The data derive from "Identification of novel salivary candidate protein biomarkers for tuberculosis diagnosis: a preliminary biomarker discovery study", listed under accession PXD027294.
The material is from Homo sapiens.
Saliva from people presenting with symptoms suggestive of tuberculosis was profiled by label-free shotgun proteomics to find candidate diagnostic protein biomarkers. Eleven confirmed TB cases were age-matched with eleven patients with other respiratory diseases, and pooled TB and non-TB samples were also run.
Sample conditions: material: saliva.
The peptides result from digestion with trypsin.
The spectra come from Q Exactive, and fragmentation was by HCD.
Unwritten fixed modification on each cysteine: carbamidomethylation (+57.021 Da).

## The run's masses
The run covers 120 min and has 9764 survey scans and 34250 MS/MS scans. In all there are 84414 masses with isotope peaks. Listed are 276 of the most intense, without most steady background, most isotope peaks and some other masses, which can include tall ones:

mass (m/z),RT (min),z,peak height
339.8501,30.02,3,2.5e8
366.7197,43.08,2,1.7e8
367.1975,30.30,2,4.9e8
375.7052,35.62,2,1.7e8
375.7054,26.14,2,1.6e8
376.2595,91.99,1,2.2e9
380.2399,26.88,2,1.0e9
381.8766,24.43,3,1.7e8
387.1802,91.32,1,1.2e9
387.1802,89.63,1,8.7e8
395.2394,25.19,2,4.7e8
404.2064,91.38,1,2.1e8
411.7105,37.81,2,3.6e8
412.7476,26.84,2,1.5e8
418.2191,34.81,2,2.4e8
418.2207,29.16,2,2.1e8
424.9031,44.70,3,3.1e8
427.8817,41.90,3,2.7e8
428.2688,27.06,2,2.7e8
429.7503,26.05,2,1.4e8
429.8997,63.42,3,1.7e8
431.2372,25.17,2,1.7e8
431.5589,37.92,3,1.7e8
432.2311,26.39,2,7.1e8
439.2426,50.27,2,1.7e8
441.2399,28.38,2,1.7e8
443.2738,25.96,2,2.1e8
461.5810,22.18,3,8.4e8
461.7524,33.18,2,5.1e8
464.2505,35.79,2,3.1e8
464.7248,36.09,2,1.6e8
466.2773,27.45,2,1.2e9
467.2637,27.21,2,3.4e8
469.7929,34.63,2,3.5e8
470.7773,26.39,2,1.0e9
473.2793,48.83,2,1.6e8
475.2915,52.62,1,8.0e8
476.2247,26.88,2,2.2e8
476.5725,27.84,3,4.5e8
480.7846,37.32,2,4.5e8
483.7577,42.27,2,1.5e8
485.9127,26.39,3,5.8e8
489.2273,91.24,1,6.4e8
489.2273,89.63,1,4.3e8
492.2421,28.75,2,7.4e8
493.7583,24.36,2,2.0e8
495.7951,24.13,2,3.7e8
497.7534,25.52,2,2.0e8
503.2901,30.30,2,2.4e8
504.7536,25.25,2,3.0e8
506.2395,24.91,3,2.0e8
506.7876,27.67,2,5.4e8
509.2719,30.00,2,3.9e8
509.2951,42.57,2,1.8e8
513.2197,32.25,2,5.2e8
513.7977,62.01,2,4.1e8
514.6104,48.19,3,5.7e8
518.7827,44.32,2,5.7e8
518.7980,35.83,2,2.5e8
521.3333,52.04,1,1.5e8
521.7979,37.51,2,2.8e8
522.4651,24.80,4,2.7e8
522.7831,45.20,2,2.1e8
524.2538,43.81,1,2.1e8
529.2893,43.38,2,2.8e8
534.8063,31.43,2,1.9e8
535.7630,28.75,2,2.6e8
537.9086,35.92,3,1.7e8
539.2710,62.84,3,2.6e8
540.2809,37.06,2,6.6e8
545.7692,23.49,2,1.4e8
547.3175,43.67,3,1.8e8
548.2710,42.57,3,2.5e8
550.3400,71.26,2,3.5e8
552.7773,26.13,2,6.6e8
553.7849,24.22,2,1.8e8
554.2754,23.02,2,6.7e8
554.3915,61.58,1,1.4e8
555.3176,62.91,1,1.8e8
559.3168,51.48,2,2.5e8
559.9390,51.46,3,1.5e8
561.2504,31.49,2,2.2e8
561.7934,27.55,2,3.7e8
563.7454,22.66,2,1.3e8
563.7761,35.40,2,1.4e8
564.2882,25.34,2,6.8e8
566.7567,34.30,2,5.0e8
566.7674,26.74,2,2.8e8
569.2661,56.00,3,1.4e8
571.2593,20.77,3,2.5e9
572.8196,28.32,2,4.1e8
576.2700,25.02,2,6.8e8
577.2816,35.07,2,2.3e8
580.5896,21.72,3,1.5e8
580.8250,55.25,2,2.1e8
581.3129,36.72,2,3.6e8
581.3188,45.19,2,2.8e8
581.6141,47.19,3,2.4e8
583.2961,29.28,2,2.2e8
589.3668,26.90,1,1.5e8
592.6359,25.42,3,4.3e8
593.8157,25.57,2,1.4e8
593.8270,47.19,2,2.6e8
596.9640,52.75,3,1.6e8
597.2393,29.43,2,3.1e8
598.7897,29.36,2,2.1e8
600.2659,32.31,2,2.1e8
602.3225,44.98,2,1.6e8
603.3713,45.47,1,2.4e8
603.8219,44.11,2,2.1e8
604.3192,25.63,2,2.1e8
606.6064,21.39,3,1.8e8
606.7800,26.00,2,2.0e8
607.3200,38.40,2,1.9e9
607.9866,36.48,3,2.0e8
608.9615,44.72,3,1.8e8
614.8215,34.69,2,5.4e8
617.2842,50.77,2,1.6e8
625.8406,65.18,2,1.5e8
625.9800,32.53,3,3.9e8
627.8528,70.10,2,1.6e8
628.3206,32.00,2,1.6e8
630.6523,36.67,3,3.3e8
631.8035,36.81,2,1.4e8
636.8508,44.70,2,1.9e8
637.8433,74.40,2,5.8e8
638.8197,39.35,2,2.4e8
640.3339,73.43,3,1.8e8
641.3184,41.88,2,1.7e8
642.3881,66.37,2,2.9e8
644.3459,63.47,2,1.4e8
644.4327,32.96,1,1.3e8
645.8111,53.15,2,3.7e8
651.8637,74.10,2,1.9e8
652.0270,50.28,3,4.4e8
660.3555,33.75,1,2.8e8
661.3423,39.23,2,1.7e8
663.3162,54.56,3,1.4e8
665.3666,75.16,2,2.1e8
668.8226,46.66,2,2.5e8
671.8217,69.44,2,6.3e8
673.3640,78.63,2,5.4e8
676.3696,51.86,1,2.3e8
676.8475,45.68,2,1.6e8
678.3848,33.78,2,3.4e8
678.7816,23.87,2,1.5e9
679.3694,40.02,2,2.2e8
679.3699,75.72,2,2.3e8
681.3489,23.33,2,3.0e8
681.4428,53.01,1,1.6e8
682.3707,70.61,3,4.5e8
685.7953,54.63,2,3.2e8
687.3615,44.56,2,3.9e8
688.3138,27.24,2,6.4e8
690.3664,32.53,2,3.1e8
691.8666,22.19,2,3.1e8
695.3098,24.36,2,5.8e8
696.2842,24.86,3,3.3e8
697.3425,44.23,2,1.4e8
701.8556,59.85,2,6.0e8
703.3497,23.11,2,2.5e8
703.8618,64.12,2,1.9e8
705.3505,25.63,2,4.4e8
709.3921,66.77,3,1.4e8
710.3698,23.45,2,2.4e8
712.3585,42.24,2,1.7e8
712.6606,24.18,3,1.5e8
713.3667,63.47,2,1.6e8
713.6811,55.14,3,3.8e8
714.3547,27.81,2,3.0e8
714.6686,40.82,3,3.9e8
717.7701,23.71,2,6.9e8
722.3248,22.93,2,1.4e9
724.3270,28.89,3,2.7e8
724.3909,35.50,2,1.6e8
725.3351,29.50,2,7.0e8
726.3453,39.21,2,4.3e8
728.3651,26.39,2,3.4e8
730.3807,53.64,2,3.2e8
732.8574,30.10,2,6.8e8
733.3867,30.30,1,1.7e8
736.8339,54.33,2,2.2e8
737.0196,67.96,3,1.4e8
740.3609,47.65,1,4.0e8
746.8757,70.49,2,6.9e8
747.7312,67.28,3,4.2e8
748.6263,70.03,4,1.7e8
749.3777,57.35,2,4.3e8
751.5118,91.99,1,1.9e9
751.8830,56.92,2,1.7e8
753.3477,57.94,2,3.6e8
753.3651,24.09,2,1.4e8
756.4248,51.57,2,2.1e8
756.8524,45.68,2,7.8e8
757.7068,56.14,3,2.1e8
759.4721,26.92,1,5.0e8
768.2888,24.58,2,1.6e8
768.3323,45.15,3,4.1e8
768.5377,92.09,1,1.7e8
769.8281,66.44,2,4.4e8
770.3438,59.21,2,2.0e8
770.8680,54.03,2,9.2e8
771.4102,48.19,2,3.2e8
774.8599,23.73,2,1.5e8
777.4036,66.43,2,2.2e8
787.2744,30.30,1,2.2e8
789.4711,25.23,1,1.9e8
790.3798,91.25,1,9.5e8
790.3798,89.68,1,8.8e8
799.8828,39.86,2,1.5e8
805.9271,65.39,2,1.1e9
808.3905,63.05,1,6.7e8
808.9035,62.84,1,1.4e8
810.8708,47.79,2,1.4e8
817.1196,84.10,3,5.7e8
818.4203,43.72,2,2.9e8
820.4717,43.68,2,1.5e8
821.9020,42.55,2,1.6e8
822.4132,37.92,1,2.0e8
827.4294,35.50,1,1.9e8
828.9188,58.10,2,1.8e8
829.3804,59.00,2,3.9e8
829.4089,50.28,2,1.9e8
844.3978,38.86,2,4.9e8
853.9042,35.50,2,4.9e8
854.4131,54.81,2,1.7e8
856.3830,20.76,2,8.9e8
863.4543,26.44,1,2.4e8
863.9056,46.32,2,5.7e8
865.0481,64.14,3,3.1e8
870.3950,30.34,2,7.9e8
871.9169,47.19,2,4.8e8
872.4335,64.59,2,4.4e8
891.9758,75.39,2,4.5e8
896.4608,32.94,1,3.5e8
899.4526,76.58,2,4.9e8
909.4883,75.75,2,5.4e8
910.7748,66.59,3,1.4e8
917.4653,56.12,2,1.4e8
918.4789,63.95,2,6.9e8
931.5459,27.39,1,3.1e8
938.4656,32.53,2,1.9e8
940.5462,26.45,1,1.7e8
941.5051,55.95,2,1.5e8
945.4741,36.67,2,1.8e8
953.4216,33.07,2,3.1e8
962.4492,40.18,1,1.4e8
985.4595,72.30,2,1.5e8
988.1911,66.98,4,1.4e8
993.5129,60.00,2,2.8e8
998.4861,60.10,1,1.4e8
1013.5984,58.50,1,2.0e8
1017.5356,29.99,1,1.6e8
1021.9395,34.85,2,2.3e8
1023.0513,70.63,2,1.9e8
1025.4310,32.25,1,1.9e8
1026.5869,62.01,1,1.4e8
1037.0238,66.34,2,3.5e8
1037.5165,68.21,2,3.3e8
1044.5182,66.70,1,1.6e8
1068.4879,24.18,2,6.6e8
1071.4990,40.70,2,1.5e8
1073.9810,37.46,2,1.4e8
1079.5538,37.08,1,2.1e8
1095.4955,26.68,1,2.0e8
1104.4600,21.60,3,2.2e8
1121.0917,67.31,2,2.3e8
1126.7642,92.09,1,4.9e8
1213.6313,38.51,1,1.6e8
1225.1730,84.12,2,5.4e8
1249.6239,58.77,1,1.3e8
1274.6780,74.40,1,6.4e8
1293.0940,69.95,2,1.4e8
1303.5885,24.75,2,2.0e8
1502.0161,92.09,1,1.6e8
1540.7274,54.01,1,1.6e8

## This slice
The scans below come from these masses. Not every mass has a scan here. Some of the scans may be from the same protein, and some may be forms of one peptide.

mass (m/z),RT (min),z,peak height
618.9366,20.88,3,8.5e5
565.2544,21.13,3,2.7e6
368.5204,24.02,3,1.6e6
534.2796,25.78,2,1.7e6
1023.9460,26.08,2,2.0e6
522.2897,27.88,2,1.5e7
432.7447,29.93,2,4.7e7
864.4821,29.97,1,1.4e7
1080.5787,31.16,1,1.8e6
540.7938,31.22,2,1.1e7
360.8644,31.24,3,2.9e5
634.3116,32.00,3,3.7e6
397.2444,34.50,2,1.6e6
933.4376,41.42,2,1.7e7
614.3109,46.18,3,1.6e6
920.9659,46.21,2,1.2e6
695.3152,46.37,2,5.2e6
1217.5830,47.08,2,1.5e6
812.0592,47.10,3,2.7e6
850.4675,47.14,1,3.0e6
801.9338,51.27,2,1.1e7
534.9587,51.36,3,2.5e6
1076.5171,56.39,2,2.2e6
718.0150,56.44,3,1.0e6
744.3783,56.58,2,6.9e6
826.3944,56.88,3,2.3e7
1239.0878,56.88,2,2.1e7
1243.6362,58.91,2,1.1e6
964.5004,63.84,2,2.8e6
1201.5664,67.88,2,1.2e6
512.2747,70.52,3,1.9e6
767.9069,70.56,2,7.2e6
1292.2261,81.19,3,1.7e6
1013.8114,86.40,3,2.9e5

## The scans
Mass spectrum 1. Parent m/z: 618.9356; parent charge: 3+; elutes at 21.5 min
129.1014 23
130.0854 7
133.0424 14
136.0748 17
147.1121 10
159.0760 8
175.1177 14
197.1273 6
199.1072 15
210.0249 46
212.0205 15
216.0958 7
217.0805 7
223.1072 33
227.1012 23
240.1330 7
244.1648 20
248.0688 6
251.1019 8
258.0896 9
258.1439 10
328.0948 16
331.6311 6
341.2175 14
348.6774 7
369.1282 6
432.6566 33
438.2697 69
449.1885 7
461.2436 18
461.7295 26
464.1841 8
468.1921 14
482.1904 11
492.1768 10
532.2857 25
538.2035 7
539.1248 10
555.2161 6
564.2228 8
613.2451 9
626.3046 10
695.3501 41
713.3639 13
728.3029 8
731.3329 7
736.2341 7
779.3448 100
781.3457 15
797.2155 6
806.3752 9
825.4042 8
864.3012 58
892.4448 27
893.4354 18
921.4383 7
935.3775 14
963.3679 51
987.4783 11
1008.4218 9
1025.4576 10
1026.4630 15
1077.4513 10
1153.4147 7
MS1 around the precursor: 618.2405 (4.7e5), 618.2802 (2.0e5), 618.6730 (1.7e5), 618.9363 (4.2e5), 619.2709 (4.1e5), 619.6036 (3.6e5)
Candidate: CGHHEDAGVICSAAQSR
Est. probability: 99%
Source protein: Scavenger receptor cysteine-rich domain-containing protein DMBT1 (DMBT1, Q9UGM3)
Marked peaks:
133.0424 a1
175.1177 y1
341.2175 internal AGVI
432.6566 b8^2
461.2436 y4
464.1841 a4
482.1904 b9^2
492.1768 b4
532.2857 y5
736.2341 b6
779.3448 y7
864.3012 b8
892.4448 y8
935.3775 a9
963.3679 b9

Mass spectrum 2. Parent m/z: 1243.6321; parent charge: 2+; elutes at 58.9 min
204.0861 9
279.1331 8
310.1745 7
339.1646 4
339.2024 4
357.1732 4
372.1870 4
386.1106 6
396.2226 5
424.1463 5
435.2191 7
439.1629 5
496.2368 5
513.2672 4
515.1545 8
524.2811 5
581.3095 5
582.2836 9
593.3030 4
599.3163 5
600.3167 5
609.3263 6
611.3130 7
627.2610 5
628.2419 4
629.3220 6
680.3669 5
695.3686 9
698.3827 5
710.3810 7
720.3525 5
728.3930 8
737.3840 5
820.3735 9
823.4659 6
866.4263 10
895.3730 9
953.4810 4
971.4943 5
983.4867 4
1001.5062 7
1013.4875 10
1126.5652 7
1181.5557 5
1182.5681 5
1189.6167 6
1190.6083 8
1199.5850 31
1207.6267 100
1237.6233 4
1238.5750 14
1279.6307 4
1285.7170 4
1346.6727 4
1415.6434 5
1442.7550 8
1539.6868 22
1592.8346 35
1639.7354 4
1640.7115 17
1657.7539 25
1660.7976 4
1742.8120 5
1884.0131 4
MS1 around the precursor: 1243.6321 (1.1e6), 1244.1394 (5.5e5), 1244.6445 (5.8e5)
Candidate: unknown

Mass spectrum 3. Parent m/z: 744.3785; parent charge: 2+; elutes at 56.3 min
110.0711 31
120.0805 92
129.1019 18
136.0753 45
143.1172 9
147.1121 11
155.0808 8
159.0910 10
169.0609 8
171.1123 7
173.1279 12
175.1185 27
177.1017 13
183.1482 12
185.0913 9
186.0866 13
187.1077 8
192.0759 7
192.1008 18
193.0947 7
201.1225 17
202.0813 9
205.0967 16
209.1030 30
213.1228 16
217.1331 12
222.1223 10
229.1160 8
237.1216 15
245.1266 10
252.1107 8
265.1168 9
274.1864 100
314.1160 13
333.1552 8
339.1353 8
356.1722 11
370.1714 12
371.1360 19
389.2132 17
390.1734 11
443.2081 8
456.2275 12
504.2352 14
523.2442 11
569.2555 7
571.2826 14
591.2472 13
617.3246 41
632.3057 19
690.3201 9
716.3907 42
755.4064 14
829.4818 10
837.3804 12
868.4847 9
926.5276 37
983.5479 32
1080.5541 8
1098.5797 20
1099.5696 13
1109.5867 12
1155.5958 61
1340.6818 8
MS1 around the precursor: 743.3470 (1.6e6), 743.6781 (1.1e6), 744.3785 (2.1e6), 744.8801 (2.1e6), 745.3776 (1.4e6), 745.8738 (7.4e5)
Candidate: FGQGS[Formyl]GPIVLDDVR
Est. probability: 90%
Source protein: Scavenger receptor cysteine-rich domain-containing protein DMBT1 (DMBT1, Q9UGM3)
Marked peaks:
120.0805 F immonium
155.0808 internal GP
175.1185 y1
177.1017 a2
186.0866 internal GQ
201.1225 internal LD-28
205.0967 b2
229.1160 internal LD
274.1864 y2
333.1552 b3
389.2132 y3
390.1734 b4
504.2352 y4
617.3246 y5
716.3907 y6
829.4818 y7
926.5276 y8
983.5479 y9
1098.5797 y10
1155.5958 y11
1340.6818 y13

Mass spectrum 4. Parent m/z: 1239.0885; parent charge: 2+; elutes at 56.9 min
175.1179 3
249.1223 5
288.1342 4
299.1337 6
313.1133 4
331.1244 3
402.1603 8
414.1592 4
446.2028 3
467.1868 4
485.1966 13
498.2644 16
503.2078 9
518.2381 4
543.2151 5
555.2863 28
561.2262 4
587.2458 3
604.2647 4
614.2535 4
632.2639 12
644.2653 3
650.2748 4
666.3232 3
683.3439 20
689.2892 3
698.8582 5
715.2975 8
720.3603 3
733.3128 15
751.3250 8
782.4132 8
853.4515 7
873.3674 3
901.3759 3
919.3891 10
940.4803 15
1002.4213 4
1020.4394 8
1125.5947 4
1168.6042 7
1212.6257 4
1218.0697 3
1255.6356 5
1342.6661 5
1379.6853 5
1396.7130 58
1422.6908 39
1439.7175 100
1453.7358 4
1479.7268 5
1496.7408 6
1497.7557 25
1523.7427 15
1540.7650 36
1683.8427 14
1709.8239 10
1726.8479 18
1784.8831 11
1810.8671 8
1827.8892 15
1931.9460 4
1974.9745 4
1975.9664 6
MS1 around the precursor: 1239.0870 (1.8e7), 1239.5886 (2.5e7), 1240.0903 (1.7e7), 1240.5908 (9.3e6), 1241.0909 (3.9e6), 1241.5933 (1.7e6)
Candidate: DASGATFTWTPSSGK[Carbamyl]SAVQGPPER
Est. probability: 90%
Source protein: Immunoglobulin heavy constant alpha 2 (IGHA2, P01877)
Marked peaks:
175.1179 y1
249.1223 internal TF
288.1342 internal TW
313.1133 b4-18
331.1244 b4
402.1603 b5
485.1966 b6-18
498.2644 y4
503.2078 b6
555.2863 y5
632.2639 b7-18
650.2748 b7
666.3232 y6-17
683.3439 y6
720.3603 y14^2
733.3128 b8-18
751.3250 b8
782.4132 y7
853.4515 y8
919.3891 b9-18
940.4803 y9
1020.4394 b10-18
1168.6042 y11
1255.6356 y12
1342.6661 y13
1422.6908 y14-17
1439.7175 y14
1523.7427 y15-17
1540.7650 y15
1709.8239 y16-17
1726.8479 y16
1810.8671 y17-17
1827.8892 y17
1974.9745 y18
1975.9664 y18 isotope

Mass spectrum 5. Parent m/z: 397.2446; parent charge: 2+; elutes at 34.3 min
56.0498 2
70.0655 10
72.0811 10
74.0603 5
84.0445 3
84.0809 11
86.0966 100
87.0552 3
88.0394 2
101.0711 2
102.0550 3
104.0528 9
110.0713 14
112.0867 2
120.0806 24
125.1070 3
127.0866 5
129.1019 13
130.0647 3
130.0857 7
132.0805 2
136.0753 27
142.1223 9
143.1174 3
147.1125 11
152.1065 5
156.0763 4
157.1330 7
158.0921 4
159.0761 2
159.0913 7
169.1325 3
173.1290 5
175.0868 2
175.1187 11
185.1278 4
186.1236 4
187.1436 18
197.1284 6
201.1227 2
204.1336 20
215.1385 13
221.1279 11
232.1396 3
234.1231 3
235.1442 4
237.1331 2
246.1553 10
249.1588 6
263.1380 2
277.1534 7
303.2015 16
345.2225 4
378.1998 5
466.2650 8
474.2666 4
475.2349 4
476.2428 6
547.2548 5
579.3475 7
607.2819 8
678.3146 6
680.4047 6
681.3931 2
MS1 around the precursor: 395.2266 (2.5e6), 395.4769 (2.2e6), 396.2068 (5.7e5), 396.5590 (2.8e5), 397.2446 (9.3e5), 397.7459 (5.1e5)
Candidate: LTLYVGK
Est. probability: 99%
Source protein: Haptoglobin (HP, P00738) (or a close relative)
Marked peaks:
72.0811 V immonium
74.0603 T immonium
84.0809 K-17 immonium
86.0966 L/I immonium
129.1019 y1-18
130.0857 y1-17
136.0753 Y immonium
147.1125 y1
186.1236 y2-18
187.1436 a2
197.1284 b2-18
204.1336 y2
215.1385 b2
235.1442 internal YV-28
249.1588 internal LY-28
263.1380 internal YV
277.1534 internal LY
303.2015 y3
378.1998 internal TLY
466.2650 y4
579.3475 y5

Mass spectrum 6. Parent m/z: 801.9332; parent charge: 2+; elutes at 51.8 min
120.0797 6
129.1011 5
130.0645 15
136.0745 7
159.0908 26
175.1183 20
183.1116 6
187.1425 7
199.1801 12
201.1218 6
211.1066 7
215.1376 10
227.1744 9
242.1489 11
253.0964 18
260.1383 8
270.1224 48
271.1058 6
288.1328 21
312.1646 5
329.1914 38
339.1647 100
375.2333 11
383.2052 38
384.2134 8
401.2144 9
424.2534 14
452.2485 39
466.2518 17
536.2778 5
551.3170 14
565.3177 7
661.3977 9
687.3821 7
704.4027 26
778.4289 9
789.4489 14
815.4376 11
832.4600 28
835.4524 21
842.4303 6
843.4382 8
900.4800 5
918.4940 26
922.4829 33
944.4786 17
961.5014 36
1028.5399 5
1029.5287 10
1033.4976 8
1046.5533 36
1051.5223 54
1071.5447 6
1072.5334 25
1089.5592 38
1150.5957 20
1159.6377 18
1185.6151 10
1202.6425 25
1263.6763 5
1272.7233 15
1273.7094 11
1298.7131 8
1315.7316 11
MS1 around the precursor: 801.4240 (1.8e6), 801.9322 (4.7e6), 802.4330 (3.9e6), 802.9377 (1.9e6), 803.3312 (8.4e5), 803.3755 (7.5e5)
Candidate: WTLLQEQGTK[Carbamyl]TVR
Est. probability: 85%
Not ruled out: anything else [15%]
Source protein: Keratin, type II cytoskeletal 6A (KRT6A, P02538) (or a close relative), a common contaminant
Marked peaks:
159.0908 W immonium
175.1183 y1
260.1383 a2
270.1224 b2-18
288.1328 b2
375.2333 y3
383.2052 b3-18
401.2144 b3
536.2778 y9-18^2
687.3821 y6-17
704.4027 y6
815.4376 y7-17
832.4600 y7
944.4786 y8-17
961.5014 y8
1071.5447 y9-18
1072.5334 y9-17
1089.5592 y9
1185.6151 y10-17
1202.6425 y10
1315.7316 y11

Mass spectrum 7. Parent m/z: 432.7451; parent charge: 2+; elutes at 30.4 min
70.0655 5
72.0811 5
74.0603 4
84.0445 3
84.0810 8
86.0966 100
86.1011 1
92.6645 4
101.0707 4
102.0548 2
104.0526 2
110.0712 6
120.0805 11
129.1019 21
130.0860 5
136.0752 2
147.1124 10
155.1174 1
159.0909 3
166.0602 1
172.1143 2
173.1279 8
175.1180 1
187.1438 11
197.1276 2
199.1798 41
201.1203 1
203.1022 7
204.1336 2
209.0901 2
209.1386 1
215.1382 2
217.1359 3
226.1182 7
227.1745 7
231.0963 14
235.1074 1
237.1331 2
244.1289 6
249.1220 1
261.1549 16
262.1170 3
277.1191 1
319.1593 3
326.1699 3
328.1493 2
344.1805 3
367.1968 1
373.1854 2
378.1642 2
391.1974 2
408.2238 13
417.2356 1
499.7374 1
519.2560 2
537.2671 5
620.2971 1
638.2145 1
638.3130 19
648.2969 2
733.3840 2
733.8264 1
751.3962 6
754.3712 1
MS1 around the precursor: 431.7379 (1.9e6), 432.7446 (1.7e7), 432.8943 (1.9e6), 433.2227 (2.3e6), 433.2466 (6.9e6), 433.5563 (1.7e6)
Candidate: LLTEFNK
Est. probability: 99%
Source protein: Serpin B3 (SERPINB3, P29508) (or a close relative)
Marked peaks:
74.0603 T immonium
84.0445 E-18 immonium
84.0810 K-17 immonium
86.0966 L/I immonium
102.0548 E immonium
120.0805 F immonium
129.1019 y1-18
130.0860 y1-17
147.1124 y1
187.1438 internal LT-28
197.1276 internal LT-18
199.1798 a2
203.1022 internal TE-28
215.1382 internal LT
227.1745 b2
231.0963 internal TE
244.1289 y2-17
249.1220 internal EF-28
261.1549 y2
262.1170 internal FN
277.1191 internal EF
326.1699 internal LTE-18
344.1805 internal LTE
367.1968 y6-18^2
378.1642 internal TEF
391.1974 y3-17
408.2238 y3
519.2560 y4-18
537.2671 y4
620.2971 y5-18
638.3130 y5
733.3840 y6-18
751.3962 y6

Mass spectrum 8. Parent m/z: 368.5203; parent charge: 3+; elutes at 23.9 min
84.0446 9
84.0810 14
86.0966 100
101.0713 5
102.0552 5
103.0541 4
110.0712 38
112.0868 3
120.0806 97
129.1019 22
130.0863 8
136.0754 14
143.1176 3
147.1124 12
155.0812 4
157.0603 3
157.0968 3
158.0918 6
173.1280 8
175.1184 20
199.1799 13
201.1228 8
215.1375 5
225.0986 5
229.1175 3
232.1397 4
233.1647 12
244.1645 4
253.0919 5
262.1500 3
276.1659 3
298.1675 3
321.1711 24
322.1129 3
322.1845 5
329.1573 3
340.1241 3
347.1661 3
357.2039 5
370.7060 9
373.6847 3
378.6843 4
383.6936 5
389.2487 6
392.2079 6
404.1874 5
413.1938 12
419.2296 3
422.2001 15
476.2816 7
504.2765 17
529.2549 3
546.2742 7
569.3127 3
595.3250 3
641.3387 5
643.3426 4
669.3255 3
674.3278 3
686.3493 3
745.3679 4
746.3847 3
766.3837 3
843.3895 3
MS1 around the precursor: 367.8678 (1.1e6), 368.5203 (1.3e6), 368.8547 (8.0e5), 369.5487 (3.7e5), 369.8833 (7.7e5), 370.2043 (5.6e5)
Candidate: FISDHS[Formyl]ITR
Est. probability: 90%
Source protein: Scavenger receptor cysteine-rich domain-containing protein DMBT1 (DMBT1, Q9UGM3)
Marked peaks:
86.0966 L/I immonium
110.0712 H immonium
112.0868 R-17 immonium
120.0806 F immonium
158.0918 y1-17
173.1280 internal IS-28
175.1184 y1
201.1228 internal IS
215.1375 internal IT
225.0986 internal DH-28
229.1175 internal S[Formyl]I
233.1647 a2
253.0919 internal DH
276.1659 y2
321.1711 y5^2
322.1129 internal SDH-18
340.1241 internal SDH
378.6843 y6^2
389.2487 y3
413.1938 y7-18^2
422.2001 y7^2
504.2765 y4
641.3387 y5
843.3895 y7

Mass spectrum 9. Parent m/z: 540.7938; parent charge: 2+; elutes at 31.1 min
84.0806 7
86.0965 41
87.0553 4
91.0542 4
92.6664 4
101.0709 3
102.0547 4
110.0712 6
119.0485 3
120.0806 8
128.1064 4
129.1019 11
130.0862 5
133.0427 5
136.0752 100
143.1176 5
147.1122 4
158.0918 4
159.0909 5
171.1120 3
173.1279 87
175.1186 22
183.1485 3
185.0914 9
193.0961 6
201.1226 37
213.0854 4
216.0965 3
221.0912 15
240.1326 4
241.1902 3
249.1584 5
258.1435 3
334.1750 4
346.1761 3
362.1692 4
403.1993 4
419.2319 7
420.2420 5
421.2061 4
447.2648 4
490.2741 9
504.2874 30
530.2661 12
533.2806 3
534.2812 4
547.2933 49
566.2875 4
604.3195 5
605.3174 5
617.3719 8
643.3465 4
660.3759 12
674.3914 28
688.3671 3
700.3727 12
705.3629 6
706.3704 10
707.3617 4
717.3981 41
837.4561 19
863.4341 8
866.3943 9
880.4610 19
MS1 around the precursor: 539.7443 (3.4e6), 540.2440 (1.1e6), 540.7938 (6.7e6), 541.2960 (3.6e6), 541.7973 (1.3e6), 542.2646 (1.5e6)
Candidate: SLYGLGGSK[Carbamyl]R
Est. probability: 90%
Source protein: Keratin, type II cytoskeletal 6A (KRT6A, P02538) (or a close relative), a common contaminant
Marked peaks:
86.0965 L/I immonium
136.0752 Y immonium
143.1176 internal GL-28
158.0918 y1-17
171.1120 internal GL
173.1279 a2
175.1186 y1
193.0961 internal YG-28
201.1226 b2
221.0912 internal YG
334.1750 internal LYG
346.1761 b3-18
403.1993 b4-18
421.2061 b4
490.2741 y4
530.2661 y5-17
547.2933 y5
643.3465 y6-17
660.3759 y6
700.3727 y7-17
717.3981 y7
863.4341 y8-17
880.4610 y8

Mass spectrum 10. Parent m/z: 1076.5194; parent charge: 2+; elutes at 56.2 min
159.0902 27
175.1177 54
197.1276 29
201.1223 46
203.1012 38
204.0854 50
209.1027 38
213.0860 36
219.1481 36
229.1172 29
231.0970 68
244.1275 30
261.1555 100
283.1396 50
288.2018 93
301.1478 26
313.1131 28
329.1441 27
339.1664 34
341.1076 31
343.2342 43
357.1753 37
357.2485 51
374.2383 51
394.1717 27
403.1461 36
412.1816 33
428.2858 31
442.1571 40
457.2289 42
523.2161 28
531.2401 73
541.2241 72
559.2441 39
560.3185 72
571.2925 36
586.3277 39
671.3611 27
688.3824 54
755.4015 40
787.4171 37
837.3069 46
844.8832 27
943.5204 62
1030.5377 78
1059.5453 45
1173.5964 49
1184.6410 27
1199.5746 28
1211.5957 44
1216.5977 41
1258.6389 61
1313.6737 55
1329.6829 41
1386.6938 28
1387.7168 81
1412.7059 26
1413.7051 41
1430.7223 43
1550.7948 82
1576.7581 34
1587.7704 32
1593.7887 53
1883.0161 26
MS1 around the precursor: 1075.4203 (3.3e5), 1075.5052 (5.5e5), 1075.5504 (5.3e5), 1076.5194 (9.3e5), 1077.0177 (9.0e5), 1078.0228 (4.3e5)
Candidate: TEGDGVYTLNNEK[Carbamyl]QWINK
Est. probability: 90%
Source protein: Haptoglobin (HP, P00738)
Marked peaks:
159.0902 W immonium
203.1012 a2
213.0860 b2-18
231.0970 b2
244.1275 y2-17
261.1555 y2
329.1441 internal GDGV
374.2383 y3
403.1461 b4
442.1571 b5-18
531.2401 a6
541.2241 b6-18
559.2441 b6
560.3185 y4
671.3611 y5-17
688.3824 y5
1199.5746 y9-17
1216.5977 y9
1329.6829 y10
1412.7059 y11-18
1413.7051 y11-17
1430.7223 y11
1576.7581 y12-17
1593.7887 y12

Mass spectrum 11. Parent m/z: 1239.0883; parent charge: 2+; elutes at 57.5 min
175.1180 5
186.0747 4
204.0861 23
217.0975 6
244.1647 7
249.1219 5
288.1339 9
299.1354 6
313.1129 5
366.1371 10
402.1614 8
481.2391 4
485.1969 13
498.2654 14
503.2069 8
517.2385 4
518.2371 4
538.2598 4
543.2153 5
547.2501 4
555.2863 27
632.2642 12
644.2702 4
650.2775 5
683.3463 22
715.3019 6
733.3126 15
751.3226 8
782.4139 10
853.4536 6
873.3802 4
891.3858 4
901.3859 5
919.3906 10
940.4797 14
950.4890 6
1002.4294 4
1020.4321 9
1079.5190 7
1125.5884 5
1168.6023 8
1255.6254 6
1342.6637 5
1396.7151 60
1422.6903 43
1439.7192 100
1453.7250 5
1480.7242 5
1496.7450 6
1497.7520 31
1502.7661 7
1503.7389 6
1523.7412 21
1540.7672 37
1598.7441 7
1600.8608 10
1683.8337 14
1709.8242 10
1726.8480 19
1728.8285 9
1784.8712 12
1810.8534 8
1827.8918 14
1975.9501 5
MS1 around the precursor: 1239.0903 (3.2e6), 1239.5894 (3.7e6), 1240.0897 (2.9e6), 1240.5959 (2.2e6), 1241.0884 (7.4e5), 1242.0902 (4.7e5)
Same precursor as scan 4. The peaks in common include scan 4's y9, y11, y12, y13, y14, y15, y16 and y17.
Candidate: DASGATFTWTPSSGK[Carbamyl]SAVQGPPER
Est. probability: 90%
Source protein: Immunoglobulin heavy constant alpha 2 (IGHA2, P01877)
Marked peaks:
175.1180 y1
249.1219 internal TF
288.1339 internal TW
313.1129 b4-18
402.1614 b5
481.2391 y4-17
485.1969 b6-18
498.2654 y4
503.2069 b6
538.2598 y5-17
555.2863 y5
632.2642 b7-18
650.2775 b7
683.3463 y6
733.3126 b8-18
751.3226 b8
782.4139 y7
853.4536 y8
919.3906 b9-18
940.4797 y9
1020.4321 b10-18
1168.6023 y11
1255.6254 y12
1342.6637 y13
1422.6903 y14-17
1439.7192 y14
1523.7412 y15-17
1540.7672 y15
1709.8242 y16-17
1726.8480 y16
1810.8534 y17-17
1827.8918 y17

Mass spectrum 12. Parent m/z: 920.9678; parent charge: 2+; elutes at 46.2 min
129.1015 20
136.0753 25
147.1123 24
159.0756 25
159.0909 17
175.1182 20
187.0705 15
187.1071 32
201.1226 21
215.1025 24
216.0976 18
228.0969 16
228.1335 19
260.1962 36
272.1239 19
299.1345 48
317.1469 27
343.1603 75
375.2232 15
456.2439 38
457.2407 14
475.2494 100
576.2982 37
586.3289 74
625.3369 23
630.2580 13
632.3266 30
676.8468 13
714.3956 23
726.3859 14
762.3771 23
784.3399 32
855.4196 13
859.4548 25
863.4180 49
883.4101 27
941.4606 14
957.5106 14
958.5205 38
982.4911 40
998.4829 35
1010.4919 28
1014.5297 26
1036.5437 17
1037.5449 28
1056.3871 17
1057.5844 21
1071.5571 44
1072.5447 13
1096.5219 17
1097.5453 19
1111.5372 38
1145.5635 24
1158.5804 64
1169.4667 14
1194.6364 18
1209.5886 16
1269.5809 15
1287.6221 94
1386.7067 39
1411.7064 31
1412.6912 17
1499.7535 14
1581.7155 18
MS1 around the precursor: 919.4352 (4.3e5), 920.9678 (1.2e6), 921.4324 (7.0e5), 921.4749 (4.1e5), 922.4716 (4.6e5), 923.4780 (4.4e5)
Candidate: SASAIGCHVVNIGAEDLK
Est. probability: 99%
Source protein: Plastin-2 (LCP1, P13796)
Marked peaks:
129.1015 y1-18
147.1123 y1
159.0756 b2
228.0969 b3-18
260.1962 y2
299.1345 b4-18
317.1469 b4
375.2232 y3
632.3266 y6
784.3399 b8
859.4548 y8
883.4101 b9
958.5205 y9
982.4911 b10
1057.5844 y10
1096.5219 b11
1194.6364 y11
1209.5886 b12
1411.7064 y13
1581.7155 b16

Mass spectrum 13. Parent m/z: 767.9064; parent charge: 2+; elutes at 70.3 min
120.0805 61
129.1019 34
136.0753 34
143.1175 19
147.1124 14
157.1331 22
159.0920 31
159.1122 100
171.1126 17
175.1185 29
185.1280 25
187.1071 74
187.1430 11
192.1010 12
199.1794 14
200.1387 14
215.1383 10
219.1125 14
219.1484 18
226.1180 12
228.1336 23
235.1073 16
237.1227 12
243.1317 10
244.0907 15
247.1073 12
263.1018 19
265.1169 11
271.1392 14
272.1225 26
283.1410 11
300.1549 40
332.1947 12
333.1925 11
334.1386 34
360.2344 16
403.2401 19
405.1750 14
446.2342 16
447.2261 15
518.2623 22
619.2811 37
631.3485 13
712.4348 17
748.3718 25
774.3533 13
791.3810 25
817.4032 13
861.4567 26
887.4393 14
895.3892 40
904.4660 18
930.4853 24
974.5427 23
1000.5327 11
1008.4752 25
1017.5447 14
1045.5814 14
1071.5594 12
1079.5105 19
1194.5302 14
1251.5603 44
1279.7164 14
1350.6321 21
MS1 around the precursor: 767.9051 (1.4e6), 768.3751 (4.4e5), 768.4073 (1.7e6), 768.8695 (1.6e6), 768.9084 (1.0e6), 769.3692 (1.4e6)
Candidate: YTLNILEEIGGGQK
Est. probability: 90%
Source protein: Plastin-2 (LCP1, P13796)
Marked peaks:
129.1019 y1-18
136.0753 Y immonium
147.1124 y1
237.1227 a2
247.1073 b2-18
265.1169 b2
332.1947 y3
446.2342 y5
817.4032 y8
930.4853 y9
1071.5594 b9-18

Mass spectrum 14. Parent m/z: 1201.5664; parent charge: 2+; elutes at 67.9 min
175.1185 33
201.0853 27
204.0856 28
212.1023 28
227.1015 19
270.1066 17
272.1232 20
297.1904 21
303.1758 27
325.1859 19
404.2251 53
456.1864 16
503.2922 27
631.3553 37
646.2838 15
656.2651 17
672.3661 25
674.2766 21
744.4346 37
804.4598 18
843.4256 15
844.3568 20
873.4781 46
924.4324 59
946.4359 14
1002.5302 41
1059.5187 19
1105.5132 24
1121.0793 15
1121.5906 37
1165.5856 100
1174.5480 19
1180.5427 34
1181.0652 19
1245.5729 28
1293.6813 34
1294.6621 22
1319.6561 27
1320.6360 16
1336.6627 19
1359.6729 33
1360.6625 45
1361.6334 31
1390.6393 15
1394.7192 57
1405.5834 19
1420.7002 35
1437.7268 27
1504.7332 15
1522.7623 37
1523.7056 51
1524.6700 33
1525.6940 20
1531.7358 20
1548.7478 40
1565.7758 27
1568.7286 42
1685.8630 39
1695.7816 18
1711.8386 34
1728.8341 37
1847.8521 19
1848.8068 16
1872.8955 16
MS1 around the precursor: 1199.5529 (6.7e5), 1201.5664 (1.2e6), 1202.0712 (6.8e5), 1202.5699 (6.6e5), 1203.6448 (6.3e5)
Candidate: AEAESWYQTK[Carbamyl]YEELQVTAGR
Est. probability: 90%
Source protein: Keratin, type II cytoskeletal 6A (KRT6A, P02538) (or a close relative), a common contaminant
Marked peaks:
175.1185 y1
201.0853 b2
272.1232 b3
303.1758 y3
404.2251 y4
503.2922 y5
631.3553 y6
646.2838 a6
656.2651 b6-18
674.2766 b6
744.4346 y7
873.4781 y8
1002.5302 y9
1105.5132 b19-18^2
1165.5856 y10
1319.6561 y11-17
1336.6627 y11
1420.7002 y12-17
1437.7268 y12
1548.7478 y13-17
1565.7758 y13
1711.8386 y14-17
1728.8341 y14

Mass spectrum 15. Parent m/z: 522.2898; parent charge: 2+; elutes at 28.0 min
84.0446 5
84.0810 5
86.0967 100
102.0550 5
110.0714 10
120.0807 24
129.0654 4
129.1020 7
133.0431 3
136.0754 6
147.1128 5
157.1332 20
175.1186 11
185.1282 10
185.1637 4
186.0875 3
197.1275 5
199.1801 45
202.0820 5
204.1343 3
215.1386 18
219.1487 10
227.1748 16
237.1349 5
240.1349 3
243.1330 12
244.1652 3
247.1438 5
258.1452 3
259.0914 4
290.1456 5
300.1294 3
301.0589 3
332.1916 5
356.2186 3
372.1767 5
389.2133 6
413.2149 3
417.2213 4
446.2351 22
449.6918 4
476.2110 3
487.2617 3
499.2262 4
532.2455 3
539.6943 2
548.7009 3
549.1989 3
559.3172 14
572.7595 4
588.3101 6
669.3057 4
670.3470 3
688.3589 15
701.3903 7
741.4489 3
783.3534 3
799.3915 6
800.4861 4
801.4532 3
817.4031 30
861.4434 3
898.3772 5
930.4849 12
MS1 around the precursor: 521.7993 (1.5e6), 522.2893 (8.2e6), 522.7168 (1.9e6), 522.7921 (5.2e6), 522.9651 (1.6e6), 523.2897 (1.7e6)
Against scan 13, this peptide measures about 491.23 Da lighter. Shared peaks include scan 13's y1, y3, y5, y8 and y9.
Candidate: ILEEIGGGQK
Est. probability: 99%
Source protein: Plastin-2 (LCP1, P13796)
Marked peaks:
84.0446 E-18 immonium
84.0810 K-17 immonium
86.0967 L/I immonium
102.0550 E immonium
129.1020 y1-18
147.1128 y1
186.0875 internal GQ
199.1801 a2
215.1386 internal LE-28
227.1748 b2
243.1330 internal LE
258.1452 y2-17
259.0914 internal EE
300.1294 internal GGGQ
332.1916 y3
356.2186 b3
372.1767 internal LEE
389.2133 y4
446.2351 y5
559.3172 y6
670.3470 y7-18
688.3589 y7
799.3915 y8-18
817.4031 y8
930.4849 y9

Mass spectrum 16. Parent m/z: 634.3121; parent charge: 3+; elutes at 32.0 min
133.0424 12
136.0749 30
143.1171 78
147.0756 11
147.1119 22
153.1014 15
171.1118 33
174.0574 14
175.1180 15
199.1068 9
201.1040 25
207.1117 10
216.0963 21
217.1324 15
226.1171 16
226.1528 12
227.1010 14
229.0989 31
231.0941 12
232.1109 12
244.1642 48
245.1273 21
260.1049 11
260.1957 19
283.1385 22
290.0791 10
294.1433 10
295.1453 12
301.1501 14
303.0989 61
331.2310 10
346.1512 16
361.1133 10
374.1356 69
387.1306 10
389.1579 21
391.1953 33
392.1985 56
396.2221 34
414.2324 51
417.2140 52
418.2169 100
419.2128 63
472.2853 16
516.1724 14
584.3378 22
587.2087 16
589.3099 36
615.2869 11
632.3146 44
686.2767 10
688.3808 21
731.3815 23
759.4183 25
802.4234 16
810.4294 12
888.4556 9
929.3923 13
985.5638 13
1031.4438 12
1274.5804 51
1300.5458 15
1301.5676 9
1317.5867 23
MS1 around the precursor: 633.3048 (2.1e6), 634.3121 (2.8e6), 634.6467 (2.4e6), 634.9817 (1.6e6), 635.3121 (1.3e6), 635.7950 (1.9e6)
Candidate: AVGDKLPECEAVCGK[Carbamyl]PK
Est. probability: 90%
Source protein: Haptoglobin (HP, P00738) (or a close relative)
Marked peaks:
133.0424 C(cam) immonium
143.1171 a2
147.1119 y1
153.1014 b2-18
171.1118 b2
226.1528 y2-18
244.1642 y2
301.1501 internal GDK
361.1133 internal CEA
387.1306 internal PEC
389.1579 internal CGK[Carbamyl]
414.2324 internal GDKL
472.2853 y4
516.1724 internal PECE
584.3378 b6
587.2087 internal PECEA
615.2869 y5-17
632.3146 y5
686.2767 internal PECEAV
731.3815 y6
802.4234 y7
810.4294 b8
1317.5867 y11

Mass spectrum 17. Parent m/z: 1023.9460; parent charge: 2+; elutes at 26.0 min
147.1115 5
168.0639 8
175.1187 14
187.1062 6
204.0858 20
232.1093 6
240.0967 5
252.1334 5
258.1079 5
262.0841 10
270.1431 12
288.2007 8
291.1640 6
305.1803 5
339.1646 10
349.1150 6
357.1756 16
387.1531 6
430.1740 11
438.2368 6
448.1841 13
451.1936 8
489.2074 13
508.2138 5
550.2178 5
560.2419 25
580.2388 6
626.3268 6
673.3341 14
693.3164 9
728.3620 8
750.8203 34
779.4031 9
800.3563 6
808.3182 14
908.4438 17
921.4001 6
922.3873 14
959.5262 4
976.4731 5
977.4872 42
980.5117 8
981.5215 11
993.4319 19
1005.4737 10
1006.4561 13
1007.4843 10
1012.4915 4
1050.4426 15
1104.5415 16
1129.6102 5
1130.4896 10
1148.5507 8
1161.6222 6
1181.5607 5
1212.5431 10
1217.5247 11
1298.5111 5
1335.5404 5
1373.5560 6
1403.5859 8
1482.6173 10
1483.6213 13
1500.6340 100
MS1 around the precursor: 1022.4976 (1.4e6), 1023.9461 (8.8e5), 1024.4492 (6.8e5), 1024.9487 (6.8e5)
Candidate: VSTCVPGESHANDLECSGK
Est. probability: 99%
Source protein: Delta and Notch-like epidermal growth factor-related receptor (DNER, Q8NFT8)
Marked peaks:
147.1115 y1
187.1062 b2
262.0841 internal TC
270.1431 b3-18
291.1640 y3
349.1150 internal STC
430.1740 b4-18
448.1841 b4
451.1936 y4
508.2138 internal PGESH
580.2388 y5
693.3164 y6
750.8203 y14^2
800.3563 y15^2
922.3873 y8
993.4319 y9
1130.4896 y10
1217.5247 y11
1403.5859 y13
1482.6173 y14-18
1483.6213 y14-17
1500.6340 y14

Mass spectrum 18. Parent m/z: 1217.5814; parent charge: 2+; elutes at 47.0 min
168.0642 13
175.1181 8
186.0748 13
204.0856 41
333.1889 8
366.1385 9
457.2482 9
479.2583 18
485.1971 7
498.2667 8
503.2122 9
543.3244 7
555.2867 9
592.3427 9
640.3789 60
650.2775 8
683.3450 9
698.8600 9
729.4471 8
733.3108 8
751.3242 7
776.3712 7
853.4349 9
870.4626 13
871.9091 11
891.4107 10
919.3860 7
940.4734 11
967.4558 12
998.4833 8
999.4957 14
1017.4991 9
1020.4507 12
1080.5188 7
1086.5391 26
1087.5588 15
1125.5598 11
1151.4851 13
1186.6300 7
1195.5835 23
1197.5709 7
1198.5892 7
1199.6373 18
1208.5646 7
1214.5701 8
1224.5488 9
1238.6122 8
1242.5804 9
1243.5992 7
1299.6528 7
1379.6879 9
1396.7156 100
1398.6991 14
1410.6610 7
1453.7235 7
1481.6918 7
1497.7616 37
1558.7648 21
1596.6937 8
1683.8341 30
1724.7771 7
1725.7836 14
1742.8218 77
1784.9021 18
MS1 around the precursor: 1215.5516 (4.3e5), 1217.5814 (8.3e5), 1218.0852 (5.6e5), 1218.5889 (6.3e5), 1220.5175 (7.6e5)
Against scan 11, the neutral mass is about 43.01 Da lighter. Shared peaks include that scan's b6, b7, b8, y1, y4, y5, y6 and y9. Moved by the same mass: scan 11's y13 to 1299.6528, y14 to 1396.7156, y15 to 1497.7616, y16 to 1683.8341, y17 to 1784.9021.
Candidate: DASGATFTWTPSSGKSAVQGPPER
Est. probability: 99%
Source protein: Immunoglobulin heavy constant alpha 2 (IGHA2, P01877)
Marked peaks:
175.1181 y1
485.1971 b6-18
498.2667 y4
503.2122 b6
555.2867 y5
650.2775 b7
683.3450 y6
698.8600 y14^2
733.3108 b8-18
751.3242 b8
919.3860 b9-18
940.4734 y9
1020.4507 b10-18
1208.5646 prec-18^2
1299.6528 y13
1379.6879 y14-17
1396.7156 y14
1497.7616 y15
1683.8341 y16
1784.9021 y17

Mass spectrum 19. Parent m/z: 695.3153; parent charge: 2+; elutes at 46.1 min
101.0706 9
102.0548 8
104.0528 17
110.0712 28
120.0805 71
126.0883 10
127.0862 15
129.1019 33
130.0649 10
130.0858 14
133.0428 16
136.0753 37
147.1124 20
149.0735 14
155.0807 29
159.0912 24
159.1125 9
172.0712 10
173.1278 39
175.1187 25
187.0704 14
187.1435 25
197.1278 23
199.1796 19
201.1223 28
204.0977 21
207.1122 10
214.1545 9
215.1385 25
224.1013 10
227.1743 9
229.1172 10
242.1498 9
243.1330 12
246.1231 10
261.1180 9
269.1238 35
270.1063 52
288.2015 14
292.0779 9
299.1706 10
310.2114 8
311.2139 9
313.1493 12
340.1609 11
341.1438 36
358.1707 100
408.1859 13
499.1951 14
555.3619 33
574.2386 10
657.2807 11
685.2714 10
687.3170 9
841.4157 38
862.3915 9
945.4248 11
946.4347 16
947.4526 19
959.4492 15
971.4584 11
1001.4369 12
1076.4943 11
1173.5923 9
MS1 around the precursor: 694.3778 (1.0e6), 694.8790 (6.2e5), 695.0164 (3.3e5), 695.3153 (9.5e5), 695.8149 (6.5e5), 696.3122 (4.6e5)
Candidate: QLGCGWATSAPGNA
Est. probability: 80%
Not ruled out: anything else [20%]
Source protein: Scavenger receptor cysteine-rich domain-containing protein DMBT1 (DMBT1, Q9UGM3), if the peptide is right
Marked peaks:
101.0706 a1
133.0428 C(cam) immonium
159.0912 W immonium
187.0704 y2-17
204.0977 y2
214.1545 a2
242.1498 b2
261.1180 y3
269.1238 internal PGN
299.1706 b3
313.1493 internal SAPG
340.1609 y4-18
341.1438 y4-17
358.1707 y4
499.1951 b5-17
685.2714 b6-17

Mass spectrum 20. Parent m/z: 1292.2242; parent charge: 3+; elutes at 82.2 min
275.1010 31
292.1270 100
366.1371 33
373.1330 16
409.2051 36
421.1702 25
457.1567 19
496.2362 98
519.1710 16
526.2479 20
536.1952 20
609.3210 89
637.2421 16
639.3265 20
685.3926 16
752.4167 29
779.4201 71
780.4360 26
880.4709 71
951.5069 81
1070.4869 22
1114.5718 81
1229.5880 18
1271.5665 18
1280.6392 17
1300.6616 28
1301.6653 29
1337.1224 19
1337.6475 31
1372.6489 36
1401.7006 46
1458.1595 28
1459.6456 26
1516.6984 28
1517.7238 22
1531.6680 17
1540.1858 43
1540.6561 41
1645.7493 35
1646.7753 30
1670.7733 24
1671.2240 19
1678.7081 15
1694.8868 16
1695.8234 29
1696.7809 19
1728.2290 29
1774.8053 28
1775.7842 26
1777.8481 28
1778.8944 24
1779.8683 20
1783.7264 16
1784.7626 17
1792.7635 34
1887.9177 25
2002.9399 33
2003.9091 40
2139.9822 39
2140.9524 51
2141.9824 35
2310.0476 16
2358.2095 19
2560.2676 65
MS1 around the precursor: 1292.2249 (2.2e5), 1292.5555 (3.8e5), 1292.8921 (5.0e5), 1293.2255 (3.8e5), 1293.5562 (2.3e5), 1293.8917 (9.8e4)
Candidate: YQEDTCYGDAGSAFAVHDLEEDTWYATGILSFDK
Est. probability: 99%
Source protein: Haptoglobin (HP, P00738)
Marked peaks:
275.1010 b2-17
292.1270 b2
373.1330 internal QED
409.2051 y3
421.1702 b3
496.2362 y4
519.1710 b4-17
536.1952 b4
609.3210 y5
637.2421 b5
779.4201 y7
880.4709 y8
951.5069 y9
1070.4869 y18^2
1114.5718 y10
1300.6616 y11
1301.6653 y11 isotope
1401.7006 y12
1458.1595 y27^2
1645.7493 y14
1774.8053 y15
2139.9822 y18

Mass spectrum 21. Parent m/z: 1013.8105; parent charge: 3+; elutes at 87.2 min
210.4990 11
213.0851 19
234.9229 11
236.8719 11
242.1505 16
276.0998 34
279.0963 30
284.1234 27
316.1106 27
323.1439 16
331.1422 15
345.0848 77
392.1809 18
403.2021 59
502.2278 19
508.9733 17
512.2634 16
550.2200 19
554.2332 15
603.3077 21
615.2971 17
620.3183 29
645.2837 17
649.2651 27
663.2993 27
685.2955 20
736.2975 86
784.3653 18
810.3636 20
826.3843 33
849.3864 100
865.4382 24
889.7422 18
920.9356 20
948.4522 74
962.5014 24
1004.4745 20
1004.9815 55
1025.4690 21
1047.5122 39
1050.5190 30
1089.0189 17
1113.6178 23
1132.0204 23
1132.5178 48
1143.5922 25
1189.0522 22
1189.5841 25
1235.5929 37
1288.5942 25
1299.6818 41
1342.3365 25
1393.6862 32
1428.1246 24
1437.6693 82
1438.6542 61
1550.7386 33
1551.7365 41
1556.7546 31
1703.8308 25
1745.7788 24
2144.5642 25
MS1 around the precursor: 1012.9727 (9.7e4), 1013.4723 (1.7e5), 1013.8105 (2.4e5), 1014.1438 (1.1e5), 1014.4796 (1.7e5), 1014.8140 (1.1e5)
Candidate: ALYDAELSQMQTHISDTSVVLSMDNNR with an M+1 precursor
Est. probability: 75%
Not ruled out: ALYDAELSQMQ[Deamidated]THISDTSVVLSMDNNR [5%]; ALYDAELSQ[Deamidated]MQTHISDTSVVLSMDNNR [5%]
Source protein: Keratin, type II cytoskeletal 6A (KRT6A, P02538) (or a close relative), a common contaminant
Marked peaks, taking the likeliest candidate:
316.1106 internal DAE
392.1809 internal LYD
403.2021 y3
645.2837 b6-18
649.2651 y5
663.2993 b6
736.2975 y6
849.3864 y7
948.4522 y8
1047.5122 y9
1132.0204 y20^2
1132.5178 y20^2 isotope
1235.5929 y11
1288.5942 y23^2
1437.6693 y13
1550.7386 y14
1551.7365 y14 isotope

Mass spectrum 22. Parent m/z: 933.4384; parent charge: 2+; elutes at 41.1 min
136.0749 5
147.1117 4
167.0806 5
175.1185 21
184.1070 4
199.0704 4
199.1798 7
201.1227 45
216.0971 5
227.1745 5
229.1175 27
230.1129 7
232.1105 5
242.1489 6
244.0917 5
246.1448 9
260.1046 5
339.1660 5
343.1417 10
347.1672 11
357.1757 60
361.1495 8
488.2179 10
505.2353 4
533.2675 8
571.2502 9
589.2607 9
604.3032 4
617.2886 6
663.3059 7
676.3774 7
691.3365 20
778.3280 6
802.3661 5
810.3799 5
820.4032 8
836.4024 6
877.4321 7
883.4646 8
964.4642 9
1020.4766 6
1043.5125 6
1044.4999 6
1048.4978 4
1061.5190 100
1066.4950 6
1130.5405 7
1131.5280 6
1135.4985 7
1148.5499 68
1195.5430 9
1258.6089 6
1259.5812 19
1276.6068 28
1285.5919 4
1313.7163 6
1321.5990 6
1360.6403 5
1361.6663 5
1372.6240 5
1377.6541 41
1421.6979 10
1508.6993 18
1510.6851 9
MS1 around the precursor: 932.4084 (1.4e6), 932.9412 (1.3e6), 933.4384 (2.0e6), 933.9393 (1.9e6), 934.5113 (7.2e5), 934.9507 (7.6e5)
Candidate: QTSVESVDFANAPEESR
Est. probability: 60%
Not ruled out: anything else [40%]
Source protein: Serpin B3 (SERPINB3, P29508), if the peptide is right
Marked peaks:
175.1185 y1
230.1129 b2
617.2886 y5
802.3661 y7
1020.4766 y9
1135.4985 y10
1321.5990 y12

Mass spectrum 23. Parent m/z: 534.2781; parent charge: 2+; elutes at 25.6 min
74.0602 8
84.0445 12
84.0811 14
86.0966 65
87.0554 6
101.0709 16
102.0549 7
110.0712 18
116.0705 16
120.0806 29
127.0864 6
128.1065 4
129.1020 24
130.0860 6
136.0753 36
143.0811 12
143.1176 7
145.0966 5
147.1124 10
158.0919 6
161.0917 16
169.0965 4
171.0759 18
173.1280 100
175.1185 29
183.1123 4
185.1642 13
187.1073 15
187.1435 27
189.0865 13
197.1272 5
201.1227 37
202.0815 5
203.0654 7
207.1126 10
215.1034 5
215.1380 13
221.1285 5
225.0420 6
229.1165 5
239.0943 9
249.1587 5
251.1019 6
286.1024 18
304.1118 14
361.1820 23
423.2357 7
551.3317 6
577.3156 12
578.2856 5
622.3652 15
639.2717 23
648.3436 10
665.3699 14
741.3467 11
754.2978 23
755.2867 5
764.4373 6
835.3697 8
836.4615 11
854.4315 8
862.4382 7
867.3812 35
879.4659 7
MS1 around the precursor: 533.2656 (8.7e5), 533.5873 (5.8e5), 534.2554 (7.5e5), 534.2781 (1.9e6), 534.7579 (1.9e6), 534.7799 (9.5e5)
Candidate: STDVAK[Carbamyl]TFR
Est. probability: 75%
Not ruled out: anything else [25%]
Source protein: Plastin-2 (LCP1, P13796), if the peptide is right
Marked peaks:
74.0602 T immonium
120.0806 F immonium
158.0919 y1-17
161.0917 a2
171.0759 b2-18
175.1185 y1
189.0865 b2
286.1024 b3-18
304.1118 b3
423.2357 y3
648.3436 y5-17
665.3699 y5
764.4373 y6
862.4382 y7-17
879.4659 y7

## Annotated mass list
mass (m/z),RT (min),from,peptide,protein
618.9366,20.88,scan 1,CGHHEDAGVICSAAQSR,DMBT1
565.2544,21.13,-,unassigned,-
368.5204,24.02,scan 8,FISDHS[Formyl]ITR,DMBT1
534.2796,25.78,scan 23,STDVAK[Carbamyl]TFR (uncertain),"LCP1, if the peptide is right"
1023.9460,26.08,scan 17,VSTCVPGESHANDLECSGK,DNER
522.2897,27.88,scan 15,ILEEIGGGQK,LCP1
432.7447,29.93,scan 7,LLTEFNK,SERPINB3 (or a close relative)
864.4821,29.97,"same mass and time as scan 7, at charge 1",LLTEFNK,SERPINB3 (or a close relative)
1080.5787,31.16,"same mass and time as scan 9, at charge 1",SLYGLGGSK[Carbamyl]R,"KRT6A (or a close relative), a contaminant"
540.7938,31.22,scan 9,SLYGLGGSK[Carbamyl]R,"KRT6A (or a close relative), a contaminant"
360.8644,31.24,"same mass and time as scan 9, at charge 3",SLYGLGGSK[Carbamyl]R,"KRT6A (or a close relative), a contaminant"
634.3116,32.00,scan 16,AVGDKLPECEAVCGK[Carbamyl]PK,HP (or a close relative)
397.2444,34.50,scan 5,LTLYVGK,HP (or a close relative)
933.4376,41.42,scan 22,QTSVESVDFANAPEESR (uncertain),"SERPINB3, if the peptide is right"
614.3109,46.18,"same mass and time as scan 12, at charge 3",SASAIGCHVVNIGAEDLK,LCP1
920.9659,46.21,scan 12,SASAIGCHVVNIGAEDLK,LCP1
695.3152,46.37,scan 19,QLGCGWATSAPGNA (uncertain),"DMBT1, if the peptide is right"
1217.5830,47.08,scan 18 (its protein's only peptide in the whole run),DASGATFTWTPSSGKSAVQGPPER,IGHA2 (rests on one peptide)
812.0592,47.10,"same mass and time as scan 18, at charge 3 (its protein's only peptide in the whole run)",DASGATFTWTPSSGKSAVQGPPER,IGHA2 (rests on one peptide)
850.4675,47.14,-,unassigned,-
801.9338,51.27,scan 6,WTLLQEQGTK[Carbamyl]TVR,"KRT6A (or a close relative), a contaminant"
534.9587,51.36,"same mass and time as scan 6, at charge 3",WTLLQEQGTK[Carbamyl]TVR,"KRT6A (or a close relative), a contaminant"
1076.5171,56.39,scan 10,TEGDGVYTLNNEK[Carbamyl]QWINK,HP
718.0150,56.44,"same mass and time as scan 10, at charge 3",TEGDGVYTLNNEK[Carbamyl]QWINK,HP
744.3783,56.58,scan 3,FGQGS[Formyl]GPIVLDDVR,DMBT1
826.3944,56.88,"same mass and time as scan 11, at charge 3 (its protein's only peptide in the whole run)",DASGATFTWTPSSGK[Carbamyl]SAVQGPPER,IGHA2 (rests on one peptide)
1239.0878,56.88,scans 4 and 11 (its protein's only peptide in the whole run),DASGATFTWTPSSGK[Carbamyl]SAVQGPPER,IGHA2 (rests on one peptide)
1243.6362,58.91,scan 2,unassigned,-
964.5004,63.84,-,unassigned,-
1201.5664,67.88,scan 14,AEAESWYQTK[Carbamyl]YEELQVTAGR,"KRT6A (or a close relative), a contaminant"
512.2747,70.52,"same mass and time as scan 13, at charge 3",YTLNILEEIGGGQK,LCP1
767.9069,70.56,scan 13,YTLNILEEIGGGQK,LCP1
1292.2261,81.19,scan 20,YQEDTCYGDAGSAFAVHDLEEDTWYATGILSFDK,HP
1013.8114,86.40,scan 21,ALYDAELSQMQTHISDTSVVLSMDNNR with an M+1 precursor (modification uncertain),"KRT6A (or a close relative), a contaminant"

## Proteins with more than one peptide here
- Scans 1, 3 and 8: 3 peptides of Scavenger receptor cysteine-rich domain-containing protein DMBT1 (DMBT1, Q9UGM3). These scans cover residues 289-302, 691-707 and 2099-2107 of its 2413 residues. Scan 19 may belong here too.
- Scans 5, 10, 16 and 20: 4 peptides of Haptoglobin (HP, P00738). These scans cover residues 119-153, 221-227 and 346-379 of its 406 residues. 2 of the peptides could also come from a close relative.
- Scans 6, 9, 14 and 21: 4 peptides of Keratin, type II cytoskeletal 6A (KRT6A, P02538), a common contaminant. These scans cover residues 60-69, 195-207, 300-326 and 350-369 of its 564 residues. Each could also come from a close relative.
- Scans 12, 13 and 15: 3 peptides of Plastin-2 (LCP1, P13796). These scans cover residues 200-217 and 502-515 of its 627 residues. Scan 23 may belong here too.